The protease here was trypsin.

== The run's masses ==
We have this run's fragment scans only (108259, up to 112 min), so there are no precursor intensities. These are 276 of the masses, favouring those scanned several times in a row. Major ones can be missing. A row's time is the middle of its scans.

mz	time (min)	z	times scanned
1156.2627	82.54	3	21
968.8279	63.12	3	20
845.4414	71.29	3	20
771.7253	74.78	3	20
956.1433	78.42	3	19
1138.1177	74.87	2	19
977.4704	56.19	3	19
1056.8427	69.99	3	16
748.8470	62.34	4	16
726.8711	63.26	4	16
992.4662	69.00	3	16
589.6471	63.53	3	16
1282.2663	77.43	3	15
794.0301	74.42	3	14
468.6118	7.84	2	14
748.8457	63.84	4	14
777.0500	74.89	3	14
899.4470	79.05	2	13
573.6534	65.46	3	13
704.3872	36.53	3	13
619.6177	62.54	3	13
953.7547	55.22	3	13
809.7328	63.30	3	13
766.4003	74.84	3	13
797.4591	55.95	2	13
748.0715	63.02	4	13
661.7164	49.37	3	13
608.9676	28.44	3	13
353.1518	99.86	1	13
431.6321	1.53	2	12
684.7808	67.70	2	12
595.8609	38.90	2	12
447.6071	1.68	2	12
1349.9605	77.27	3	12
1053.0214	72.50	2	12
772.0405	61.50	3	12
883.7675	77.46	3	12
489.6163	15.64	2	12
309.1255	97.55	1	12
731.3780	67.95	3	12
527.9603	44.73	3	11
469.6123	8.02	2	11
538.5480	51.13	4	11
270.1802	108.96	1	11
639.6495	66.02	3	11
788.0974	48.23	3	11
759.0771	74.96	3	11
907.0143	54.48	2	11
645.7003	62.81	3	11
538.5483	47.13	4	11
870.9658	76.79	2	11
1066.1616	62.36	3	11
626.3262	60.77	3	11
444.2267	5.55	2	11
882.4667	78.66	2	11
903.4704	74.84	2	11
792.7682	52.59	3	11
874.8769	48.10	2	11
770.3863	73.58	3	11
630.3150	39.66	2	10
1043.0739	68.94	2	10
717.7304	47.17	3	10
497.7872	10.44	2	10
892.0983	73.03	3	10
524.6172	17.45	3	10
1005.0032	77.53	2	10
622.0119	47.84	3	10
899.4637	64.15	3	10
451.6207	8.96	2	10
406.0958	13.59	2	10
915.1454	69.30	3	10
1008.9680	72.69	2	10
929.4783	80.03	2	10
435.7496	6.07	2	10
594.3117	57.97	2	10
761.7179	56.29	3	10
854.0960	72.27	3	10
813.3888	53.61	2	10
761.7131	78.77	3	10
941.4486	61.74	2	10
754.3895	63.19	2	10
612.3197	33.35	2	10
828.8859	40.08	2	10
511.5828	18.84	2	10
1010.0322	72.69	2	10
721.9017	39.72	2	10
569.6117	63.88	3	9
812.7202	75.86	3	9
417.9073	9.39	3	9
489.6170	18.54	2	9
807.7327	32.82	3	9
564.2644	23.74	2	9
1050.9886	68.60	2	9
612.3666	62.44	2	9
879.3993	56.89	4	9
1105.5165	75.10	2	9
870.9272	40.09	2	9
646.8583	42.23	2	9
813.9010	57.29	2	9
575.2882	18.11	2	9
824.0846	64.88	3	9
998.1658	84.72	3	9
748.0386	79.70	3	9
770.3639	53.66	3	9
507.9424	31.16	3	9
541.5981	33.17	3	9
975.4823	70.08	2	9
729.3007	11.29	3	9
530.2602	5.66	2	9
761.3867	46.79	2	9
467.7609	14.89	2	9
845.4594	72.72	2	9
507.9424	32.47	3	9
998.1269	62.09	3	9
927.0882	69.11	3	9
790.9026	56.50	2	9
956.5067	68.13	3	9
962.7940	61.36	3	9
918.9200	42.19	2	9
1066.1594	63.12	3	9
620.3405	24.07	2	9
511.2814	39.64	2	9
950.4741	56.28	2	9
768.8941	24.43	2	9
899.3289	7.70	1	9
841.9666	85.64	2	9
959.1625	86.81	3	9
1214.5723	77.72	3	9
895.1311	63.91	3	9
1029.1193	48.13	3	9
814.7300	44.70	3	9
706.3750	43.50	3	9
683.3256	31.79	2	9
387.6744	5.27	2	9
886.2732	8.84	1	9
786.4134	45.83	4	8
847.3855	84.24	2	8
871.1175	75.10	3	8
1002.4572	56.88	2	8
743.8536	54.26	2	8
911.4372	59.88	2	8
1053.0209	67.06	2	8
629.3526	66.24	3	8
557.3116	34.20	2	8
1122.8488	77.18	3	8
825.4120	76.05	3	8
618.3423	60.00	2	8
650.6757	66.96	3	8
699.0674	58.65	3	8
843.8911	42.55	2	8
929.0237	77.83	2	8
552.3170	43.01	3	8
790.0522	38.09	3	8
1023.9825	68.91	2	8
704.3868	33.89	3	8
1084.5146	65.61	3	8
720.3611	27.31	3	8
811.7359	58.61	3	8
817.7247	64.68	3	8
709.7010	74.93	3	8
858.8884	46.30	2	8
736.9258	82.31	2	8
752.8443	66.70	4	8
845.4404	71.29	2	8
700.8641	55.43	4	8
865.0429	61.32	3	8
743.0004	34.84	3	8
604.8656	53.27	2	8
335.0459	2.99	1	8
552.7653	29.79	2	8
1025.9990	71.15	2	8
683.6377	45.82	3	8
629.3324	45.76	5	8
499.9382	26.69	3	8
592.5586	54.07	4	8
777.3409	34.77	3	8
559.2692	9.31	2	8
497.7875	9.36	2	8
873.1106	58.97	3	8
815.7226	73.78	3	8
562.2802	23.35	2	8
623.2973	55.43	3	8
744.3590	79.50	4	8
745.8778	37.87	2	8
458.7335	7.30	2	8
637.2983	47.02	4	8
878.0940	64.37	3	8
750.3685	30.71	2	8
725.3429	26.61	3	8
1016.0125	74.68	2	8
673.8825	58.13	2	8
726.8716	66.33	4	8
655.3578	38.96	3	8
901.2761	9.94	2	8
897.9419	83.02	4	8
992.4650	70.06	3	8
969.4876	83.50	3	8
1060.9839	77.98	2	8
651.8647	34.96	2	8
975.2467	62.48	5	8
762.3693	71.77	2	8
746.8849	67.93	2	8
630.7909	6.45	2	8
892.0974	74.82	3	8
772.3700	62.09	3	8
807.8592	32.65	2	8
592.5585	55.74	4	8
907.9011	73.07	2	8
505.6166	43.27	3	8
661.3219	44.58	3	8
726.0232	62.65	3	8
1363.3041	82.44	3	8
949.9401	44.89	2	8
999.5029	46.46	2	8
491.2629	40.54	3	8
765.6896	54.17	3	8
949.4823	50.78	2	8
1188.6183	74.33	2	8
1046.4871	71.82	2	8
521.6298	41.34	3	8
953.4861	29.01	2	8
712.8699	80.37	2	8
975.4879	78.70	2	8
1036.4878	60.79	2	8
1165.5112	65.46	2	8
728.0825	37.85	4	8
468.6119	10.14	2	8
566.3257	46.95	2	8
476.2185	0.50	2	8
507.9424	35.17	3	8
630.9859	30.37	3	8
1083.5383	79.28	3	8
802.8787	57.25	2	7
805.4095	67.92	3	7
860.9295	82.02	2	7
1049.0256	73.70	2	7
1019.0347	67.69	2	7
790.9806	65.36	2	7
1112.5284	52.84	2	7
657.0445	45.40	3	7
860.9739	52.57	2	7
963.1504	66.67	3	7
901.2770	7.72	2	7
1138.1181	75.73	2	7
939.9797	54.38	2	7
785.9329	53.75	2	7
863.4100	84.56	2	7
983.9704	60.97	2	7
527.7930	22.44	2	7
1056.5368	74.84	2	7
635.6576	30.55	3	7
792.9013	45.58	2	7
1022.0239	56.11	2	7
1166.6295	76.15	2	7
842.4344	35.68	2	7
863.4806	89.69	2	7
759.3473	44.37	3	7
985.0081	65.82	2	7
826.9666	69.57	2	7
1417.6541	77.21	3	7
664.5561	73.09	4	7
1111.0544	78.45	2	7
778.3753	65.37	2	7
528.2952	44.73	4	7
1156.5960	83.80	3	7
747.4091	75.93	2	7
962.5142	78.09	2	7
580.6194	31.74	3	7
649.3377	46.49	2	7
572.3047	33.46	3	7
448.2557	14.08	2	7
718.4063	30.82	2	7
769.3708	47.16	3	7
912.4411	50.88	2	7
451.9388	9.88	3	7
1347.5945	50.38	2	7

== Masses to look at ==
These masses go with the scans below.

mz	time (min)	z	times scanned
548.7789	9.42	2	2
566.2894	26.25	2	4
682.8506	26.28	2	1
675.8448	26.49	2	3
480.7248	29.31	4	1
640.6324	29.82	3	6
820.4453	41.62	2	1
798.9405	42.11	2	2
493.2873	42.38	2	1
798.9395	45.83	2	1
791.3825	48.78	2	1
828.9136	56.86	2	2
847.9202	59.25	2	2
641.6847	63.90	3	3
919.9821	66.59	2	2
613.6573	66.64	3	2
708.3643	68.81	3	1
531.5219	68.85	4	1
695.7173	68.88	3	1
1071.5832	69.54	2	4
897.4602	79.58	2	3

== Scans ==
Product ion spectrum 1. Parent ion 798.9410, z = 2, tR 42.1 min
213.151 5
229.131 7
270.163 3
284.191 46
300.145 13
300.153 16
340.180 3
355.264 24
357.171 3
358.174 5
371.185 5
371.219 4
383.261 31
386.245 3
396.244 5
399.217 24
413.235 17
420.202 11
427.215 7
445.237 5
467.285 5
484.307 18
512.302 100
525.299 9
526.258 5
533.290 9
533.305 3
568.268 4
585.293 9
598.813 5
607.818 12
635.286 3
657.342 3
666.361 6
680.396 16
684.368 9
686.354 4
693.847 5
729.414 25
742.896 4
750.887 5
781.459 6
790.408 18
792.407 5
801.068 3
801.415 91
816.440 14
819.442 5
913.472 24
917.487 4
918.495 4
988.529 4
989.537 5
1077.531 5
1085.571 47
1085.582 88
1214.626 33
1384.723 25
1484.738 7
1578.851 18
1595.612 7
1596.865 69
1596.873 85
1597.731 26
Explained peaks: 284.191 = b3 | 300.153 = int AVE | 383.261 = b4 | 420.202 = y4 | 484.307 = a5 | 512.302 = b5 | 533.290 = y5 | 598.813 = y12-H2O²⁺ | 607.818 = y12²⁺ | 657.342 = y13²⁺ | 680.396 = b7 | 684.368 = y14-NH3²⁺ | 729.414 = y7 | 781.459 = b8 | 816.440 = y8 | 917.487 = y9 | 918.495 = y9+i | 988.529 = y10 | 1085.582 = y11 | 1214.626 = y12 | 1384.723 = y14 | 1596.873 = p
Rank 1: IVAVEPATSPVLSEGK
P(correct): 99%

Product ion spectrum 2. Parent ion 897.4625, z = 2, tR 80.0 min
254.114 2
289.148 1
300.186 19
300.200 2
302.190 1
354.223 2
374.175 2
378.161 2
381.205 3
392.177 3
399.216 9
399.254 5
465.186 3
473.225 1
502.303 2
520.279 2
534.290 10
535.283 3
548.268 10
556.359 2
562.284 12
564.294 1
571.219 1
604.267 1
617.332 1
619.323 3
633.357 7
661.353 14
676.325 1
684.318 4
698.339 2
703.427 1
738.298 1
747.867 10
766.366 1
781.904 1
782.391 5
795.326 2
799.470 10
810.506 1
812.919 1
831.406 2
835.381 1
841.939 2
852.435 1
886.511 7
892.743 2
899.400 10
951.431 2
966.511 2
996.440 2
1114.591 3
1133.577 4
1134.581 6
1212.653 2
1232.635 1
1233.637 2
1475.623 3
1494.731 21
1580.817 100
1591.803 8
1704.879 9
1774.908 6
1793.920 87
Explained peaks: 300.186 = y3 | 378.161 = int DYV | 381.205 = b4-H2O | 392.177 = int LDY | 399.216 = b4 | 399.254 = y4 | 534.290 = a5 | 562.284 = b5 | 633.357 = a6 | 661.353 = b6 | 698.339 = b12²⁺ | 747.867 = b13²⁺ | 799.470 = y7 | 886.511 = y8 | 1133.577 = y10 | 1232.635 = y11 | 1233.637 = y11+i | 1494.731 = b13 | 1591.803 = b14 | 1704.879 = b15 | 1793.920 = p
Rank 1: IGLDYVSC(+57.02)SPFRVPIA
P(correct): 99%

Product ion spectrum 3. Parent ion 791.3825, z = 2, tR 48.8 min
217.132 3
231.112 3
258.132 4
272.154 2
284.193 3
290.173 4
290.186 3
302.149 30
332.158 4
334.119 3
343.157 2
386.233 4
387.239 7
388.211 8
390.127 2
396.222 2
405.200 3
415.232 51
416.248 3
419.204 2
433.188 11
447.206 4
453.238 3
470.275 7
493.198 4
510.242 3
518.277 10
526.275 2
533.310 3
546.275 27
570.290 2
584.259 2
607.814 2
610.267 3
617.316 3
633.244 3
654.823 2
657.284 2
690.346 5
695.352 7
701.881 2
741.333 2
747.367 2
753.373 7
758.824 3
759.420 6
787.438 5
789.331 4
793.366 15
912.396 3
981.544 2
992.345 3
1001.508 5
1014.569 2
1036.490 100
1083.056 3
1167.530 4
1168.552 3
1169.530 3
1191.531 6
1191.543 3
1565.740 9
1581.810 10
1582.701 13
Explained peaks: 302.149 = b3 | 386.233 = y4-H2O | 387.239 = a4 | 415.232 = b4 | 518.277 = a5 | 546.275 = b5 | 633.244 = int PGEGYE | 690.346 = y13²⁺ | 753.373 = y7 | 1036.490 = y10 | 1167.530 = y11
Rank 1: AMVLMPGEGYEGVTK
P(correct): 90%

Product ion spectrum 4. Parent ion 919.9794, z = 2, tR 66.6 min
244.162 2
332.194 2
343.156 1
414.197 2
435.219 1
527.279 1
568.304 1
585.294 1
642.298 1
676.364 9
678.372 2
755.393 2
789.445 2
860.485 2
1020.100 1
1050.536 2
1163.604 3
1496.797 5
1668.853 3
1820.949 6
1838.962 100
Explained peaks: 244.162 = y2 | 343.156 = b4 | 414.197 = b5 | 527.279 = b6 | 642.298 = b7 | 676.364 = y6 | 755.393 = b8 | 789.445 = y7 | 860.485 = y8 | 1050.536 = b11 | 1163.604 = b12 | 1496.797 = y14 | 1668.853 = y16 | 1838.962 = p
Rank 1: AVGDALDLSHALPFTSPK
P(correct): 99%

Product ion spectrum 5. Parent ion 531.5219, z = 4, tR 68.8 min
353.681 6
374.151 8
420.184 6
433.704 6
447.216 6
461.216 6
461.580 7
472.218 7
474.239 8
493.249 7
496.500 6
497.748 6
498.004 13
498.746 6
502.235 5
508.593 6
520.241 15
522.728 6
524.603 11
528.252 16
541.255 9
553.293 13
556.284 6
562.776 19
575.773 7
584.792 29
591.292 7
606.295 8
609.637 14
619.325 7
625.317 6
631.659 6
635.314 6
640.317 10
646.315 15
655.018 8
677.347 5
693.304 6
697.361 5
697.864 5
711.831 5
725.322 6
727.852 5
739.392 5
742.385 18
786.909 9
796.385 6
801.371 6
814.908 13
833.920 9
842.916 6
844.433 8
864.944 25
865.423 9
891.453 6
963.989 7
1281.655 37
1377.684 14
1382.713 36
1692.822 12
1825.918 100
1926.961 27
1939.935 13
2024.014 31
Explained peaks: 433.704 = y8-NH3²⁺ | 528.252 = y10²⁺ | 553.293 = b6 | 584.792 = y11²⁺ | 742.385 = y14²⁺ | 864.944 = y17²⁺ | 865.423 = y8-H2O | 963.989 = y19²⁺ | 1281.655 = y12 | 1382.713 = y13 | 1825.918 = y18 | 1926.961 = y19 | 2024.014 = y20
Rank 1: VPTPTGSTTILTAVVEGNVTK plus a calcium ion in place of two protons (+37.947 Da), site not determined
P(correct): 90%

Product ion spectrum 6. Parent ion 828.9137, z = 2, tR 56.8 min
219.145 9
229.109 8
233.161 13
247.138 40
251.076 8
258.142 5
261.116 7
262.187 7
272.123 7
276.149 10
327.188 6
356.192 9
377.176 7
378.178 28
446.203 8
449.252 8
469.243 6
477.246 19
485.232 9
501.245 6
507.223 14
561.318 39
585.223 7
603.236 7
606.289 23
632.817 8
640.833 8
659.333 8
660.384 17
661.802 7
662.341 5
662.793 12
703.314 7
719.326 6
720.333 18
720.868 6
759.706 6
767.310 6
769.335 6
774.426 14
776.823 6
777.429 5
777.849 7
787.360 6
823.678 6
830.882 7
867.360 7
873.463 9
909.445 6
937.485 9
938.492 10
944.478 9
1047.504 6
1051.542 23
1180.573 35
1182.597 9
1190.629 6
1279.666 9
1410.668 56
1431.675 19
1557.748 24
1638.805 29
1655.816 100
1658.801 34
Explained peaks: 219.145 = a2 | 247.138 = b2 | 258.142 = y2-H2O | 276.149 = y2 | 377.176 = int YNV | 378.178 = b3 | 449.252 = a4 | 469.243 = y8²⁺ | 477.246 = b4 | 507.223 = int FMVE | 561.318 = y5 | 606.289 = b5 | 660.384 = y6 | 703.314 = b6-NH3 | 720.333 = b6 | 774.426 = y7 | 937.485 = y8 | 938.492 = y8+i | 1051.542 = y9 | 1180.573 = y10 | 1410.668 = y12 | 1557.748 = y13
Rank 1: VFMVENYNVTLAEK
P(correct): 99%

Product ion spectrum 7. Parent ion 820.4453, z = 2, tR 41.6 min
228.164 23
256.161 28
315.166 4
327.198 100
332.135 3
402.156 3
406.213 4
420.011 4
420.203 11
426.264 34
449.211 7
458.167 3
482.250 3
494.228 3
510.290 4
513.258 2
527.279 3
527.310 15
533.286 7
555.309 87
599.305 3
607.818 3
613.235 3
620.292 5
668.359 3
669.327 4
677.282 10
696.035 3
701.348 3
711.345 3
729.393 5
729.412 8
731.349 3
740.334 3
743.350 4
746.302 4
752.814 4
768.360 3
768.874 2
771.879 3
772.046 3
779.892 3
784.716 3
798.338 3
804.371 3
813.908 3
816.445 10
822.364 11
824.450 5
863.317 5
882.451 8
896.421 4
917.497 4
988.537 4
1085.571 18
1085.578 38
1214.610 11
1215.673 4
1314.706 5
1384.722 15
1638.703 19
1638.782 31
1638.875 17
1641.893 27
Against scan 1, the neutral mass is about 43.01 Da heavier. The peaks in common include that scan's y7, y8, y9, y10, y11, y12, y12²⁺ and y14. Moved by the same mass: scan 1's b3 to 327.198, b4 to 426.264, b5 to 555.309, b8 to 824.450.
Explained peaks: 256.161 = b2 | 315.166 = y3-H2O | 327.198 = b3 | 420.203 = y4 | 426.264 = b4 | 533.286 = y5 | 555.309 = b5 | 599.305 = y12-NH3²⁺ | 607.818 = y12²⁺ | 729.412 = y7 | 816.445 = y8 | 824.450 = b8 | 917.497 = y9 | 988.537 = y10 | 1085.578 = y11 | 1214.610 = y12 | 1384.722 = y14
Rank 1: (+43.01)-IVAVEPATSPVLSEGK
P(correct): 90%

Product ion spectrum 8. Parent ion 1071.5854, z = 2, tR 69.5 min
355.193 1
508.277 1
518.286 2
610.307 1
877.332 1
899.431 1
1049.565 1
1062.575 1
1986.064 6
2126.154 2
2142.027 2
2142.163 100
Explained peaks: 355.193 = b3 | 518.286 = y5 | 899.431 = b9 | 1062.575 = p-H2O²⁺ | 1986.064 = y20 | 2142.163 = p
Rank 1: (+57.02)-VPTPTGSTTILTAVVEGNVTK
P(correct): 40%

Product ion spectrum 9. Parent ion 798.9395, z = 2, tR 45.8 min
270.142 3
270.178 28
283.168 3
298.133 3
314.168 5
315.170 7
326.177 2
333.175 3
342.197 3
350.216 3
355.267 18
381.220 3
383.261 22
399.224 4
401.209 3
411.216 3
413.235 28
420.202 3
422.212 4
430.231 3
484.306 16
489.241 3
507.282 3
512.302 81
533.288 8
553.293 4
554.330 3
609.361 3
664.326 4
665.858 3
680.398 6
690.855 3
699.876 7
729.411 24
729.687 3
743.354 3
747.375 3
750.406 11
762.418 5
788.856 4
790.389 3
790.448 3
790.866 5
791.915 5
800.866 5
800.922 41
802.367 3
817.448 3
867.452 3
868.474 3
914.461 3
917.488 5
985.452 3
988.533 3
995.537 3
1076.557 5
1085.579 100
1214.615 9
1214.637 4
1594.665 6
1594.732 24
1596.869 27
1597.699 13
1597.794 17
Same precursor as scan 1, but 4 min later. The peaks in common include that scan's b7, y4, y5, y7, y9, y10, y11 and y12.
Explained peaks: 270.142 = int PAT | 270.178 = int VAV | 315.170 = y3-H2O | 333.175 = y3 | 355.267 = a4 | 383.261 = b4 | 399.224 = int VAVE | 420.202 = y4 | 512.302 = b5 | 533.288 = y5 | 553.293 = int PATSPV | 609.361 = b6 | 680.398 = b7 | 729.411 = y7 | 790.448 = p-NH3²⁺ | 868.474 = b9 | 917.488 = y9 | 988.533 = y10 | 1085.579 = y11 | 1214.637 = y12 | 1596.869 = p
Rank 1: IVAVEPATSPVLSEGK
P(correct): 99%

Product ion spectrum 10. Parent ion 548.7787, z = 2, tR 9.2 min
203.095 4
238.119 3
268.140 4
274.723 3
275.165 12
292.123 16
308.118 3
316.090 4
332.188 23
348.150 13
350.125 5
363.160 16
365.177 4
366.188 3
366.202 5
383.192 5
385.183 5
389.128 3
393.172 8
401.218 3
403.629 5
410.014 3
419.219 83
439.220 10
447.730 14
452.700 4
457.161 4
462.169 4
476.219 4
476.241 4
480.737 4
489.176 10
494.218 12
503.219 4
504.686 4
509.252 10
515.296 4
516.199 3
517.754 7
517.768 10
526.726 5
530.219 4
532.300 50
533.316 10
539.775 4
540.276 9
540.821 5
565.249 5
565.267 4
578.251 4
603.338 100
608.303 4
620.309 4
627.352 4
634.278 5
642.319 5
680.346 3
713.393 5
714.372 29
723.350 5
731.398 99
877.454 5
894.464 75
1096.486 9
Explained peaks: 275.165 = y3 | 292.123 = int YQ | 332.188 = y4 | 348.150 = b3-H2O | 363.160 = int YQA | 366.202 = y8²⁺ | 393.172 = int TYQ | 401.218 = y5-H2O | 419.219 = y5 | 439.220 = y9-NH3²⁺ | 447.730 = y9²⁺ | 476.219 = b4-H2O | 476.241 = int YQAI | 494.218 = b4 | 532.300 = y6 | 539.775 = p-H2O²⁺ | 540.276 = p-NH3²⁺ | 565.267 = b5 | 603.338 = y7 | 713.393 = y8-H2O | 714.372 = y8-NH3 | 731.398 = y8 | 894.464 = y9
Rank 1: TTYQAISGAGK
P(correct): 99%

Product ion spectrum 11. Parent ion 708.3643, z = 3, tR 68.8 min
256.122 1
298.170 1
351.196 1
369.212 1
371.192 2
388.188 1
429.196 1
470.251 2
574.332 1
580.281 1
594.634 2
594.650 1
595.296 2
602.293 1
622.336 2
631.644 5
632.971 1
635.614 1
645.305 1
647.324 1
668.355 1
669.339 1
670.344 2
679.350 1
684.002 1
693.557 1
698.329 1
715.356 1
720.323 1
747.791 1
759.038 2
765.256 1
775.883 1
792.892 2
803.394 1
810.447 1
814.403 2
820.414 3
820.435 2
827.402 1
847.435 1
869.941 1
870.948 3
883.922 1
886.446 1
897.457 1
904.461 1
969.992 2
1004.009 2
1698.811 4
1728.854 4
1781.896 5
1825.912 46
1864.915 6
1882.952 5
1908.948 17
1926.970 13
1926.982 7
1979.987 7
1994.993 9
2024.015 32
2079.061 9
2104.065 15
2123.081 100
Explained peaks: no assignments
Rank 1: none found

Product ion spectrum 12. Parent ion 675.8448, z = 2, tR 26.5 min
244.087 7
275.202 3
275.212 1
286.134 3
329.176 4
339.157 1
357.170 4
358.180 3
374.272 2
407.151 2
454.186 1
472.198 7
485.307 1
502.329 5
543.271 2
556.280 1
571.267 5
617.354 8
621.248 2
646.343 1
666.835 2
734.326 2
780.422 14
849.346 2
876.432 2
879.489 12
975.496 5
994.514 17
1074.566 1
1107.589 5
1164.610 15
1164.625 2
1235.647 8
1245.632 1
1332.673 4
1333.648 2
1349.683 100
Explained peaks: 244.087 = b3 | 275.202 = y2 | 286.134 = int GLD | 329.176 = a4 | 339.157 = b4-H2O | 357.170 = b4 | 374.272 = y3 | 407.151 = int YDQ | 454.186 = b5-H2O | 472.198 = b5 | 485.307 = y4-NH3 | 502.329 = y4 | 543.271 = a6 | 571.267 = b6 | 617.354 = y5 | 666.835 = p-H2O²⁺ | 734.326 = b7 | 780.422 = y6 | 849.346 = b8 | 879.489 = y7 | 994.514 = y8 | 1107.589 = y9 | 1164.625 = y10 | 1235.647 = y11
Rank 1: DAGLDVYDQVKK
P(correct): 99%

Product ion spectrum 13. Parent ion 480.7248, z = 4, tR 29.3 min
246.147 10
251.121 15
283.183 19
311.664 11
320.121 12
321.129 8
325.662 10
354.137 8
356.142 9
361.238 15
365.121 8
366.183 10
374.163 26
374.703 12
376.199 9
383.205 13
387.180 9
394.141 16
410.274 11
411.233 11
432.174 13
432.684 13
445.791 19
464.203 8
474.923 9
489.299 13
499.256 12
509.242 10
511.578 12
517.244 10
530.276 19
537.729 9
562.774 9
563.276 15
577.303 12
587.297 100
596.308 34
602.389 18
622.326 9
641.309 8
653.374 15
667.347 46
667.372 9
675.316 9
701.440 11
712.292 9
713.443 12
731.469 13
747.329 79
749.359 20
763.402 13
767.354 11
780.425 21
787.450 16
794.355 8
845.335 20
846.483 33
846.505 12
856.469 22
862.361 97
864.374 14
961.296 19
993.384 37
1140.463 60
Explained peaks: 325.662 = b7-NH3²⁺ | 354.137 = b4-NH3 | 365.121 = int C(+57.02)GF | 366.183 = y3-NH3 | 374.163 = y6²⁺ | 383.205 = y3 | 394.141 = int FMD | 410.274 = int KPAI | 499.256 = b5 | 517.244 = y13³⁺ | 530.276 = y4 | 587.297 = y5 | 596.308 = b6 | 667.347 = b7 | 747.329 = y6 | 763.402 = b8-NH3 | 780.425 = b8 | 845.335 = y7-NH3 | 862.361 = y7 | 864.374 = b16-H2O²⁺ | 993.384 = y8 | 1140.463 = y9
Rank 1: AGQNKPAIFMDC(+57.02)GFHAR
P(correct): 99%

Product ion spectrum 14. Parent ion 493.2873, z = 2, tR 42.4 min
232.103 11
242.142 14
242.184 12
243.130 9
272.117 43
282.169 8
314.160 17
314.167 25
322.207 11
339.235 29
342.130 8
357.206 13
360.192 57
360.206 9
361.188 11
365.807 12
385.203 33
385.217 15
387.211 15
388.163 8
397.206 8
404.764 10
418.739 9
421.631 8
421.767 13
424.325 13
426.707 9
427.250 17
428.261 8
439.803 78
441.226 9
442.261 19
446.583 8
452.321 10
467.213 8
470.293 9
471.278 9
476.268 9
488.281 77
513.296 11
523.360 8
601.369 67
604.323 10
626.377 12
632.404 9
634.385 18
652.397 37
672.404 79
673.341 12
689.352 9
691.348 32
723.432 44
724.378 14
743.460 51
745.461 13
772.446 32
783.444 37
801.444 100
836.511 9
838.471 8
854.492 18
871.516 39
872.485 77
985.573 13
Explained peaks: 242.184 = int LK | 314.167 = b3 | 339.235 = int LKP | 357.206 = a4 | 360.192 = y3 | 385.203 = b4 | 442.261 = int EALK | 452.321 = int LKPI | 488.281 = y4 | 601.369 = y5 | 626.377 = b6 | 672.404 = y6 | 723.432 = b7 | 783.444 = y7-H2O | 801.444 = y7 | 836.511 = b8 | 872.485 = y8
Rank 1: LAEALKPIM
P(correct): 99%

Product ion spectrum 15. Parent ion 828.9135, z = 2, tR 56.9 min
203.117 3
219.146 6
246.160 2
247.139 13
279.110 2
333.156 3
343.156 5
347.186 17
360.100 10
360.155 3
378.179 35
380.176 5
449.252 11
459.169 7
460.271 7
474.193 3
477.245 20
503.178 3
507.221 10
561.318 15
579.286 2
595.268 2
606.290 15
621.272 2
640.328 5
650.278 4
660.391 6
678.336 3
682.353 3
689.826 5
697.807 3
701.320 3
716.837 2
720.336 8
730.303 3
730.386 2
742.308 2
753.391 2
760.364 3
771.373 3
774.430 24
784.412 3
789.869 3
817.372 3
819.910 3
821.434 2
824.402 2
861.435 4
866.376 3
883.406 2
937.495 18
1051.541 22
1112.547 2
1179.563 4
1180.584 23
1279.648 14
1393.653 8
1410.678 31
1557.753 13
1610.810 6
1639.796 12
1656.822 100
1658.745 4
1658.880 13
Same precursor as scan 6 and at about the same time. Recurring here: scan 6's y5, y6, y7, y8, y9, y10, y12 and y13.
Explained peaks: 219.146 = a2 | 247.139 = b2 | 347.186 = y3 | 360.155 = int MVE | 378.179 = b3 | 449.252 = a4 | 460.271 = y4 | 477.245 = b4 | 507.221 = int FMVE | 561.318 = y5 | 606.290 = b5 | 640.328 = y11²⁺ | 660.391 = y6 | 720.336 = b6 | 774.430 = y7 | 819.910 = p-H2O²⁺ | 866.376 = b7-NH3 | 883.406 = b7 | 937.495 = y8 | 1051.541 = y9 | 1179.563 = b10-H2O | 1180.584 = y10 | 1279.648 = y11 | 1393.653 = y12-NH3 | 1410.678 = y12 | 1557.753 = y13 | 1656.822 = p
Rank 1: VFMVENYNVTLAEK
P(correct): 99%

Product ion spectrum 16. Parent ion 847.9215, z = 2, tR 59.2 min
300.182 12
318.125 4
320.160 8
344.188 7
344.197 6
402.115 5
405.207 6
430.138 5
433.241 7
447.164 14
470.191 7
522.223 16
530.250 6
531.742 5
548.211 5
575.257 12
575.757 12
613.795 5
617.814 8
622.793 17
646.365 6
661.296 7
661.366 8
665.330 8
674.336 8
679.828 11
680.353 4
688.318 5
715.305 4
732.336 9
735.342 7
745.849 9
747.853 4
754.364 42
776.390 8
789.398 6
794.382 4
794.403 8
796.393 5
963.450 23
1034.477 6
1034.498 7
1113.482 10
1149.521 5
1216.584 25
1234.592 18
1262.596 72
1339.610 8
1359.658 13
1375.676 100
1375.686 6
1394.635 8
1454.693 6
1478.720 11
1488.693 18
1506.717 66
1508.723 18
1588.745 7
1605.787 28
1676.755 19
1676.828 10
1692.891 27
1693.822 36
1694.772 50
Explained peaks: 320.160 = y3 | 344.197 = int IMV | 433.241 = y4 | 531.742 = b9²⁺ | 575.257 = b10²⁺ | 575.757 = b10²⁺+i | 622.793 = b11-H2O²⁺ | 661.366 = b5 | 679.828 = b12-NH3²⁺ | 776.390 = b6 | 794.403 = b14-H2O²⁺ | 1034.477 = y10 | 1149.521 = b10 | 1262.596 = b11 | 1375.686 = b12 | 1478.720 = a13 | 1488.693 = b13-H2O | 1506.717 = b13 | 1588.745 = b14-NH3 | 1605.787 = b14
Rank 1: VREIYDNGDSLIMVA
P(correct): 99%

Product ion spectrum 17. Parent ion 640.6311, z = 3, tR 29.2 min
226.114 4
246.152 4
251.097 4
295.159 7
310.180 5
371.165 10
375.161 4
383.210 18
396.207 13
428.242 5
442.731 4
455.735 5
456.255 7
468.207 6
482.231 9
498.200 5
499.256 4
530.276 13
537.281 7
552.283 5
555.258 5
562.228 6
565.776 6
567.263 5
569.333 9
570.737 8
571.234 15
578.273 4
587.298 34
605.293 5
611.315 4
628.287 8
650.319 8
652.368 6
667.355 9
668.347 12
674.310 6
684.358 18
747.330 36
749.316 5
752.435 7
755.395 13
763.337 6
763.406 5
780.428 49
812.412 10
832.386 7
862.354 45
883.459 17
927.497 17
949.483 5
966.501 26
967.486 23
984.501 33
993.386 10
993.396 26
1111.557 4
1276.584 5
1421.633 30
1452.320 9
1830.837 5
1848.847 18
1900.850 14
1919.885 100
Same neutral mass as scan 13, at another charge and at about the same time. Shared peaks include scan 13's b7, b8, y3, y4, y5, y6, y7 and y8.
Explained peaks: 246.152 = y2 | 371.165 = b4 | 383.210 = y3 | 455.735 = b9-NH3²⁺ | 482.231 = b5-NH3 | 499.256 = b5 | 530.276 = y4 | 555.258 = y14³⁺ | 562.228 = y9-NH3²⁺ | 570.737 = y9²⁺ | 578.273 = b11-H2O²⁺ | 587.298 = y5 | 650.319 = b7-NH3 | 667.355 = b7 | 747.330 = y6 | 752.435 = a8 | 763.406 = b8-NH3 | 780.428 = b8 | 832.386 = y14²⁺ | 862.354 = y7 | 927.497 = b9 | 993.396 = y8 | 1421.633 = y12 | 1830.837 = y16-H2O | 1848.847 = y16 | 1919.885 = p
Rank 1: AGQNKPAIFMDC(+57.02)GFHAR
P(correct): 99%

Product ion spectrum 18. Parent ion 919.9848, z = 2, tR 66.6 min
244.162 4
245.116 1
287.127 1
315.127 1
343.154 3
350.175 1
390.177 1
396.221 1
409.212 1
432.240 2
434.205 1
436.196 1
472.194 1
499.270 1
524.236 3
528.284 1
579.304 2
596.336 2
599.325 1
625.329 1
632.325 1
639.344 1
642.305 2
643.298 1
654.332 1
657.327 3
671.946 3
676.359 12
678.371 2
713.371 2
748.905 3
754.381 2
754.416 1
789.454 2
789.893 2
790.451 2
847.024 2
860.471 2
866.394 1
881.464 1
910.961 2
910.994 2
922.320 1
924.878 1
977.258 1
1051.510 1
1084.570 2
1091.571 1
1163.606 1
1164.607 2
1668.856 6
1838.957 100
Same precursor as scan 4 and at about the same time. The peaks in common include that scan's b4, b7, b12, y2, y6, y7, y8 and y16.
Explained peaks: 244.162 = y2 | 343.154 = b4 | 409.212 = int LSHA | 432.240 = y4 | 499.270 = y9²⁺ | 579.304 = y5 | 599.325 = y11²⁺ | 642.305 = b7 | 676.359 = y6 | 713.371 = y13²⁺ | 748.905 = y14²⁺ | 789.454 = y7 | 860.471 = y8 | 910.994 = p-H2O²⁺ | 1084.570 = y10 | 1163.606 = b12 | 1668.856 = y16
Rank 1: AVGDALDLSHALPFTSPK
P(correct): 99%

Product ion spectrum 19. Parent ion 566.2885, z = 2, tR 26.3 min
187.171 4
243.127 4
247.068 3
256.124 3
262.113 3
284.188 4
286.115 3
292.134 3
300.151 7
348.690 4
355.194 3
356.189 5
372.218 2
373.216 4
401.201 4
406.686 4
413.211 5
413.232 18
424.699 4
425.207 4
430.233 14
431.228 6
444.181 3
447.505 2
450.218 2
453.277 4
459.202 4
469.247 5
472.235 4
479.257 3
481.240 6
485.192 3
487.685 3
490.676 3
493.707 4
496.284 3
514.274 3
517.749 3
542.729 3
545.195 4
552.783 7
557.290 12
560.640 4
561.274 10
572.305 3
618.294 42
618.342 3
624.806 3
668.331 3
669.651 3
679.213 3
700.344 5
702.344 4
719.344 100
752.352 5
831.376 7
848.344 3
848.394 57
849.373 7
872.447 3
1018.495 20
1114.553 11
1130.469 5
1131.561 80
Explained peaks: 256.124 = int GPT | 300.151 = int GIE | 356.189 = y3-NH3 | 373.216 = y3 | 401.201 = int GIET | 413.211 = y4-NH3 | 413.232 = b4 | 424.699 = y8²⁺ | 430.233 = y4 | 472.235 = y9-H2O²⁺ | 481.240 = y9²⁺ | 496.284 = b5-H2O | 514.274 = b5 | 557.290 = p-H2O²⁺ | 561.274 = y5 | 618.294 = y6 | 702.344 = b7 | 719.344 = y7 | 831.376 = y8-NH3 | 848.394 = y8 | 1018.495 = y10
Rank 1: IGIETGMGPTR
P(correct): 99%

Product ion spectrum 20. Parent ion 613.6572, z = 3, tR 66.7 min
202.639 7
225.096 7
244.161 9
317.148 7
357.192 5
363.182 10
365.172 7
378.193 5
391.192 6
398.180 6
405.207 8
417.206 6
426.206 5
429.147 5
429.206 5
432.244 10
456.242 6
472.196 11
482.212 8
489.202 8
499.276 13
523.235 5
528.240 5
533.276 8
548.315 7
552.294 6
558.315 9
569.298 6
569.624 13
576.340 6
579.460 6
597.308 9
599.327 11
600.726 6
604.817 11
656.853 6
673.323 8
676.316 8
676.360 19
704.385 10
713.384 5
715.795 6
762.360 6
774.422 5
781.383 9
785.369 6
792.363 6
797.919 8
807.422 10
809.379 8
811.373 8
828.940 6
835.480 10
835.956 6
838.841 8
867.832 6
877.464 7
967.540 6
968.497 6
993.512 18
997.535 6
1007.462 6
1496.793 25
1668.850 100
The same neutral mass as scan 18, in a different charge state and at about the same time. Shared peaks include that scan's y2, y4, y6, y9²⁺, y11²⁺, y13²⁺ and y16.
Explained peaks: 244.161 = y2 | 432.244 = y4 | 499.276 = y9²⁺ | 599.327 = y11²⁺ | 656.853 = y12²⁺ | 676.360 = y6 | 704.385 = y13-H2O²⁺ | 713.384 = y13²⁺ | 797.919 = y15-NH3²⁺ | 997.535 = y9 | 1496.793 = y14 | 1668.850 = y16
Rank 1: AVGDALDLSHALPFTSPK
P(correct): 99%

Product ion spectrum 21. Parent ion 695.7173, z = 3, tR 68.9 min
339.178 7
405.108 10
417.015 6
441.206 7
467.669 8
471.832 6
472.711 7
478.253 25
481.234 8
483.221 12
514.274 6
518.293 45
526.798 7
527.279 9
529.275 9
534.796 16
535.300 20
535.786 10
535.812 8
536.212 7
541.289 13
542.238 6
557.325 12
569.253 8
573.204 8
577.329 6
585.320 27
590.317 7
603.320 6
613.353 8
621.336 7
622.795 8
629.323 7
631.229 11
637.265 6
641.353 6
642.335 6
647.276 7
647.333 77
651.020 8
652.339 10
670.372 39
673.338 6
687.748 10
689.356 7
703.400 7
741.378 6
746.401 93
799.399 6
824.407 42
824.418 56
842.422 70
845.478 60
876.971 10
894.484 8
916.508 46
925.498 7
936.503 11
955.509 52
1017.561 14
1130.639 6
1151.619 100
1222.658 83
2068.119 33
Explained peaks: 518.293 = y5 | 613.353 = y12-H2O²⁺ | 629.323 = y6-H2O | 647.333 = y6 | 741.378 = b8 | 746.401 = y7 | 824.418 = b9-H2O | 842.422 = b9 | 845.478 = y8 | 894.484 = y18²⁺ | 916.508 = y9 | 936.503 = y19-NH3²⁺ | 955.509 = b10 | 1017.561 = y10 | 1130.639 = y11 | 1151.619 = b12-H2O | 1222.658 = b13-H2O
Rank 1: VPTPTGSTTILTAVVEGNVTK
P(correct): 98%

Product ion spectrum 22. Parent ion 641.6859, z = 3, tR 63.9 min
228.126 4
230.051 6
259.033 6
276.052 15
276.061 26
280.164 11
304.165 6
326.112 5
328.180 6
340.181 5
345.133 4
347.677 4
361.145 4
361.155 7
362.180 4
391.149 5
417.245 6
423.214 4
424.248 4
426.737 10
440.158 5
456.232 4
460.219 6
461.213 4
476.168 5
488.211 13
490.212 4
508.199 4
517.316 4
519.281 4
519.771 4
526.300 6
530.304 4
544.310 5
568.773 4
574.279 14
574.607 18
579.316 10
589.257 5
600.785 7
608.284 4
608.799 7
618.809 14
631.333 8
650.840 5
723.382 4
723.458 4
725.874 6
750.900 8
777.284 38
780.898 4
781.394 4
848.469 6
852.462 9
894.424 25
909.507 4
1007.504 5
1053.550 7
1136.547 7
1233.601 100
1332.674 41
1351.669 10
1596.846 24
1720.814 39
Explained peaks: 424.248 = b4 | 426.737 = y8²⁺ | 848.469 = y17²⁺ | 852.462 = y8 | 909.507 = y9 | 1053.550 = y11 | 1596.846 = y16
Rank 1: INVPTVFVSGGPMLAGHVK
P(correct): 90%

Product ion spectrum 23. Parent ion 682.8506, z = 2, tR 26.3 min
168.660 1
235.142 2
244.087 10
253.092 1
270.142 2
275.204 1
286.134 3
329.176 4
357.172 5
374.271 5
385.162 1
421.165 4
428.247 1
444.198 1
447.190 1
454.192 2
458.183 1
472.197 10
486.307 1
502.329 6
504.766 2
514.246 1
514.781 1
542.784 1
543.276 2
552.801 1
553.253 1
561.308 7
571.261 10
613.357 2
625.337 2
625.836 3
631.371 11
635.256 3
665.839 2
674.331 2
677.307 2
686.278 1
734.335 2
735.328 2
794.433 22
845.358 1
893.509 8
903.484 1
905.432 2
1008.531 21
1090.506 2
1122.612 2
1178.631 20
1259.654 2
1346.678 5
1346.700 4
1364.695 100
Explained peaks: no assignments
Rank 1: not identified

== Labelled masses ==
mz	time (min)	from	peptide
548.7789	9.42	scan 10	TTYQAISGAGK
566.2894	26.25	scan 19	IGIETGMGPTR
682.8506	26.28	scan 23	unknown
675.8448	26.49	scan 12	DAGLDVYDQVKK
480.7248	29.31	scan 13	AGQNKPAIFMDC(+57.02)GFHAR
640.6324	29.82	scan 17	AGQNKPAIFMDC(+57.02)GFHAR
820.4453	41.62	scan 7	(+43.01)-IVAVEPATSPVLSEGK
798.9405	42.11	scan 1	IVAVEPATSPVLSEGK
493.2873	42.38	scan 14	LAEALKPIM
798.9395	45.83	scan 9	IVAVEPATSPVLSEGK
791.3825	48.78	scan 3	AMVLMPGEGYEGVTK
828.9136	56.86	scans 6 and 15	VFMVENYNVTLAEK
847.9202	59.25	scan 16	VREIYDNGDSLIMVA
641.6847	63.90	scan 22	INVPTVFVSGGPMLAGHVK
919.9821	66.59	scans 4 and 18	AVGDALDLSHALPFTSPK
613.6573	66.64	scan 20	AVGDALDLSHALPFTSPK
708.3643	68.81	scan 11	unknown
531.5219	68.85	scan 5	VPTPTGSTTILTAVVEGNVTK with a calcium ion in place of two protons (+37.947 Da) (unlocalised)
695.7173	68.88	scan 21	VPTPTGSTTILTAVVEGNVTK
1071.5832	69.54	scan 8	(+57.02)-VPTPTGSTTILTAVVEGNVTK (only a guess)
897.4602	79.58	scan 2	IGLDYVSC(+57.02)SPFRVPIA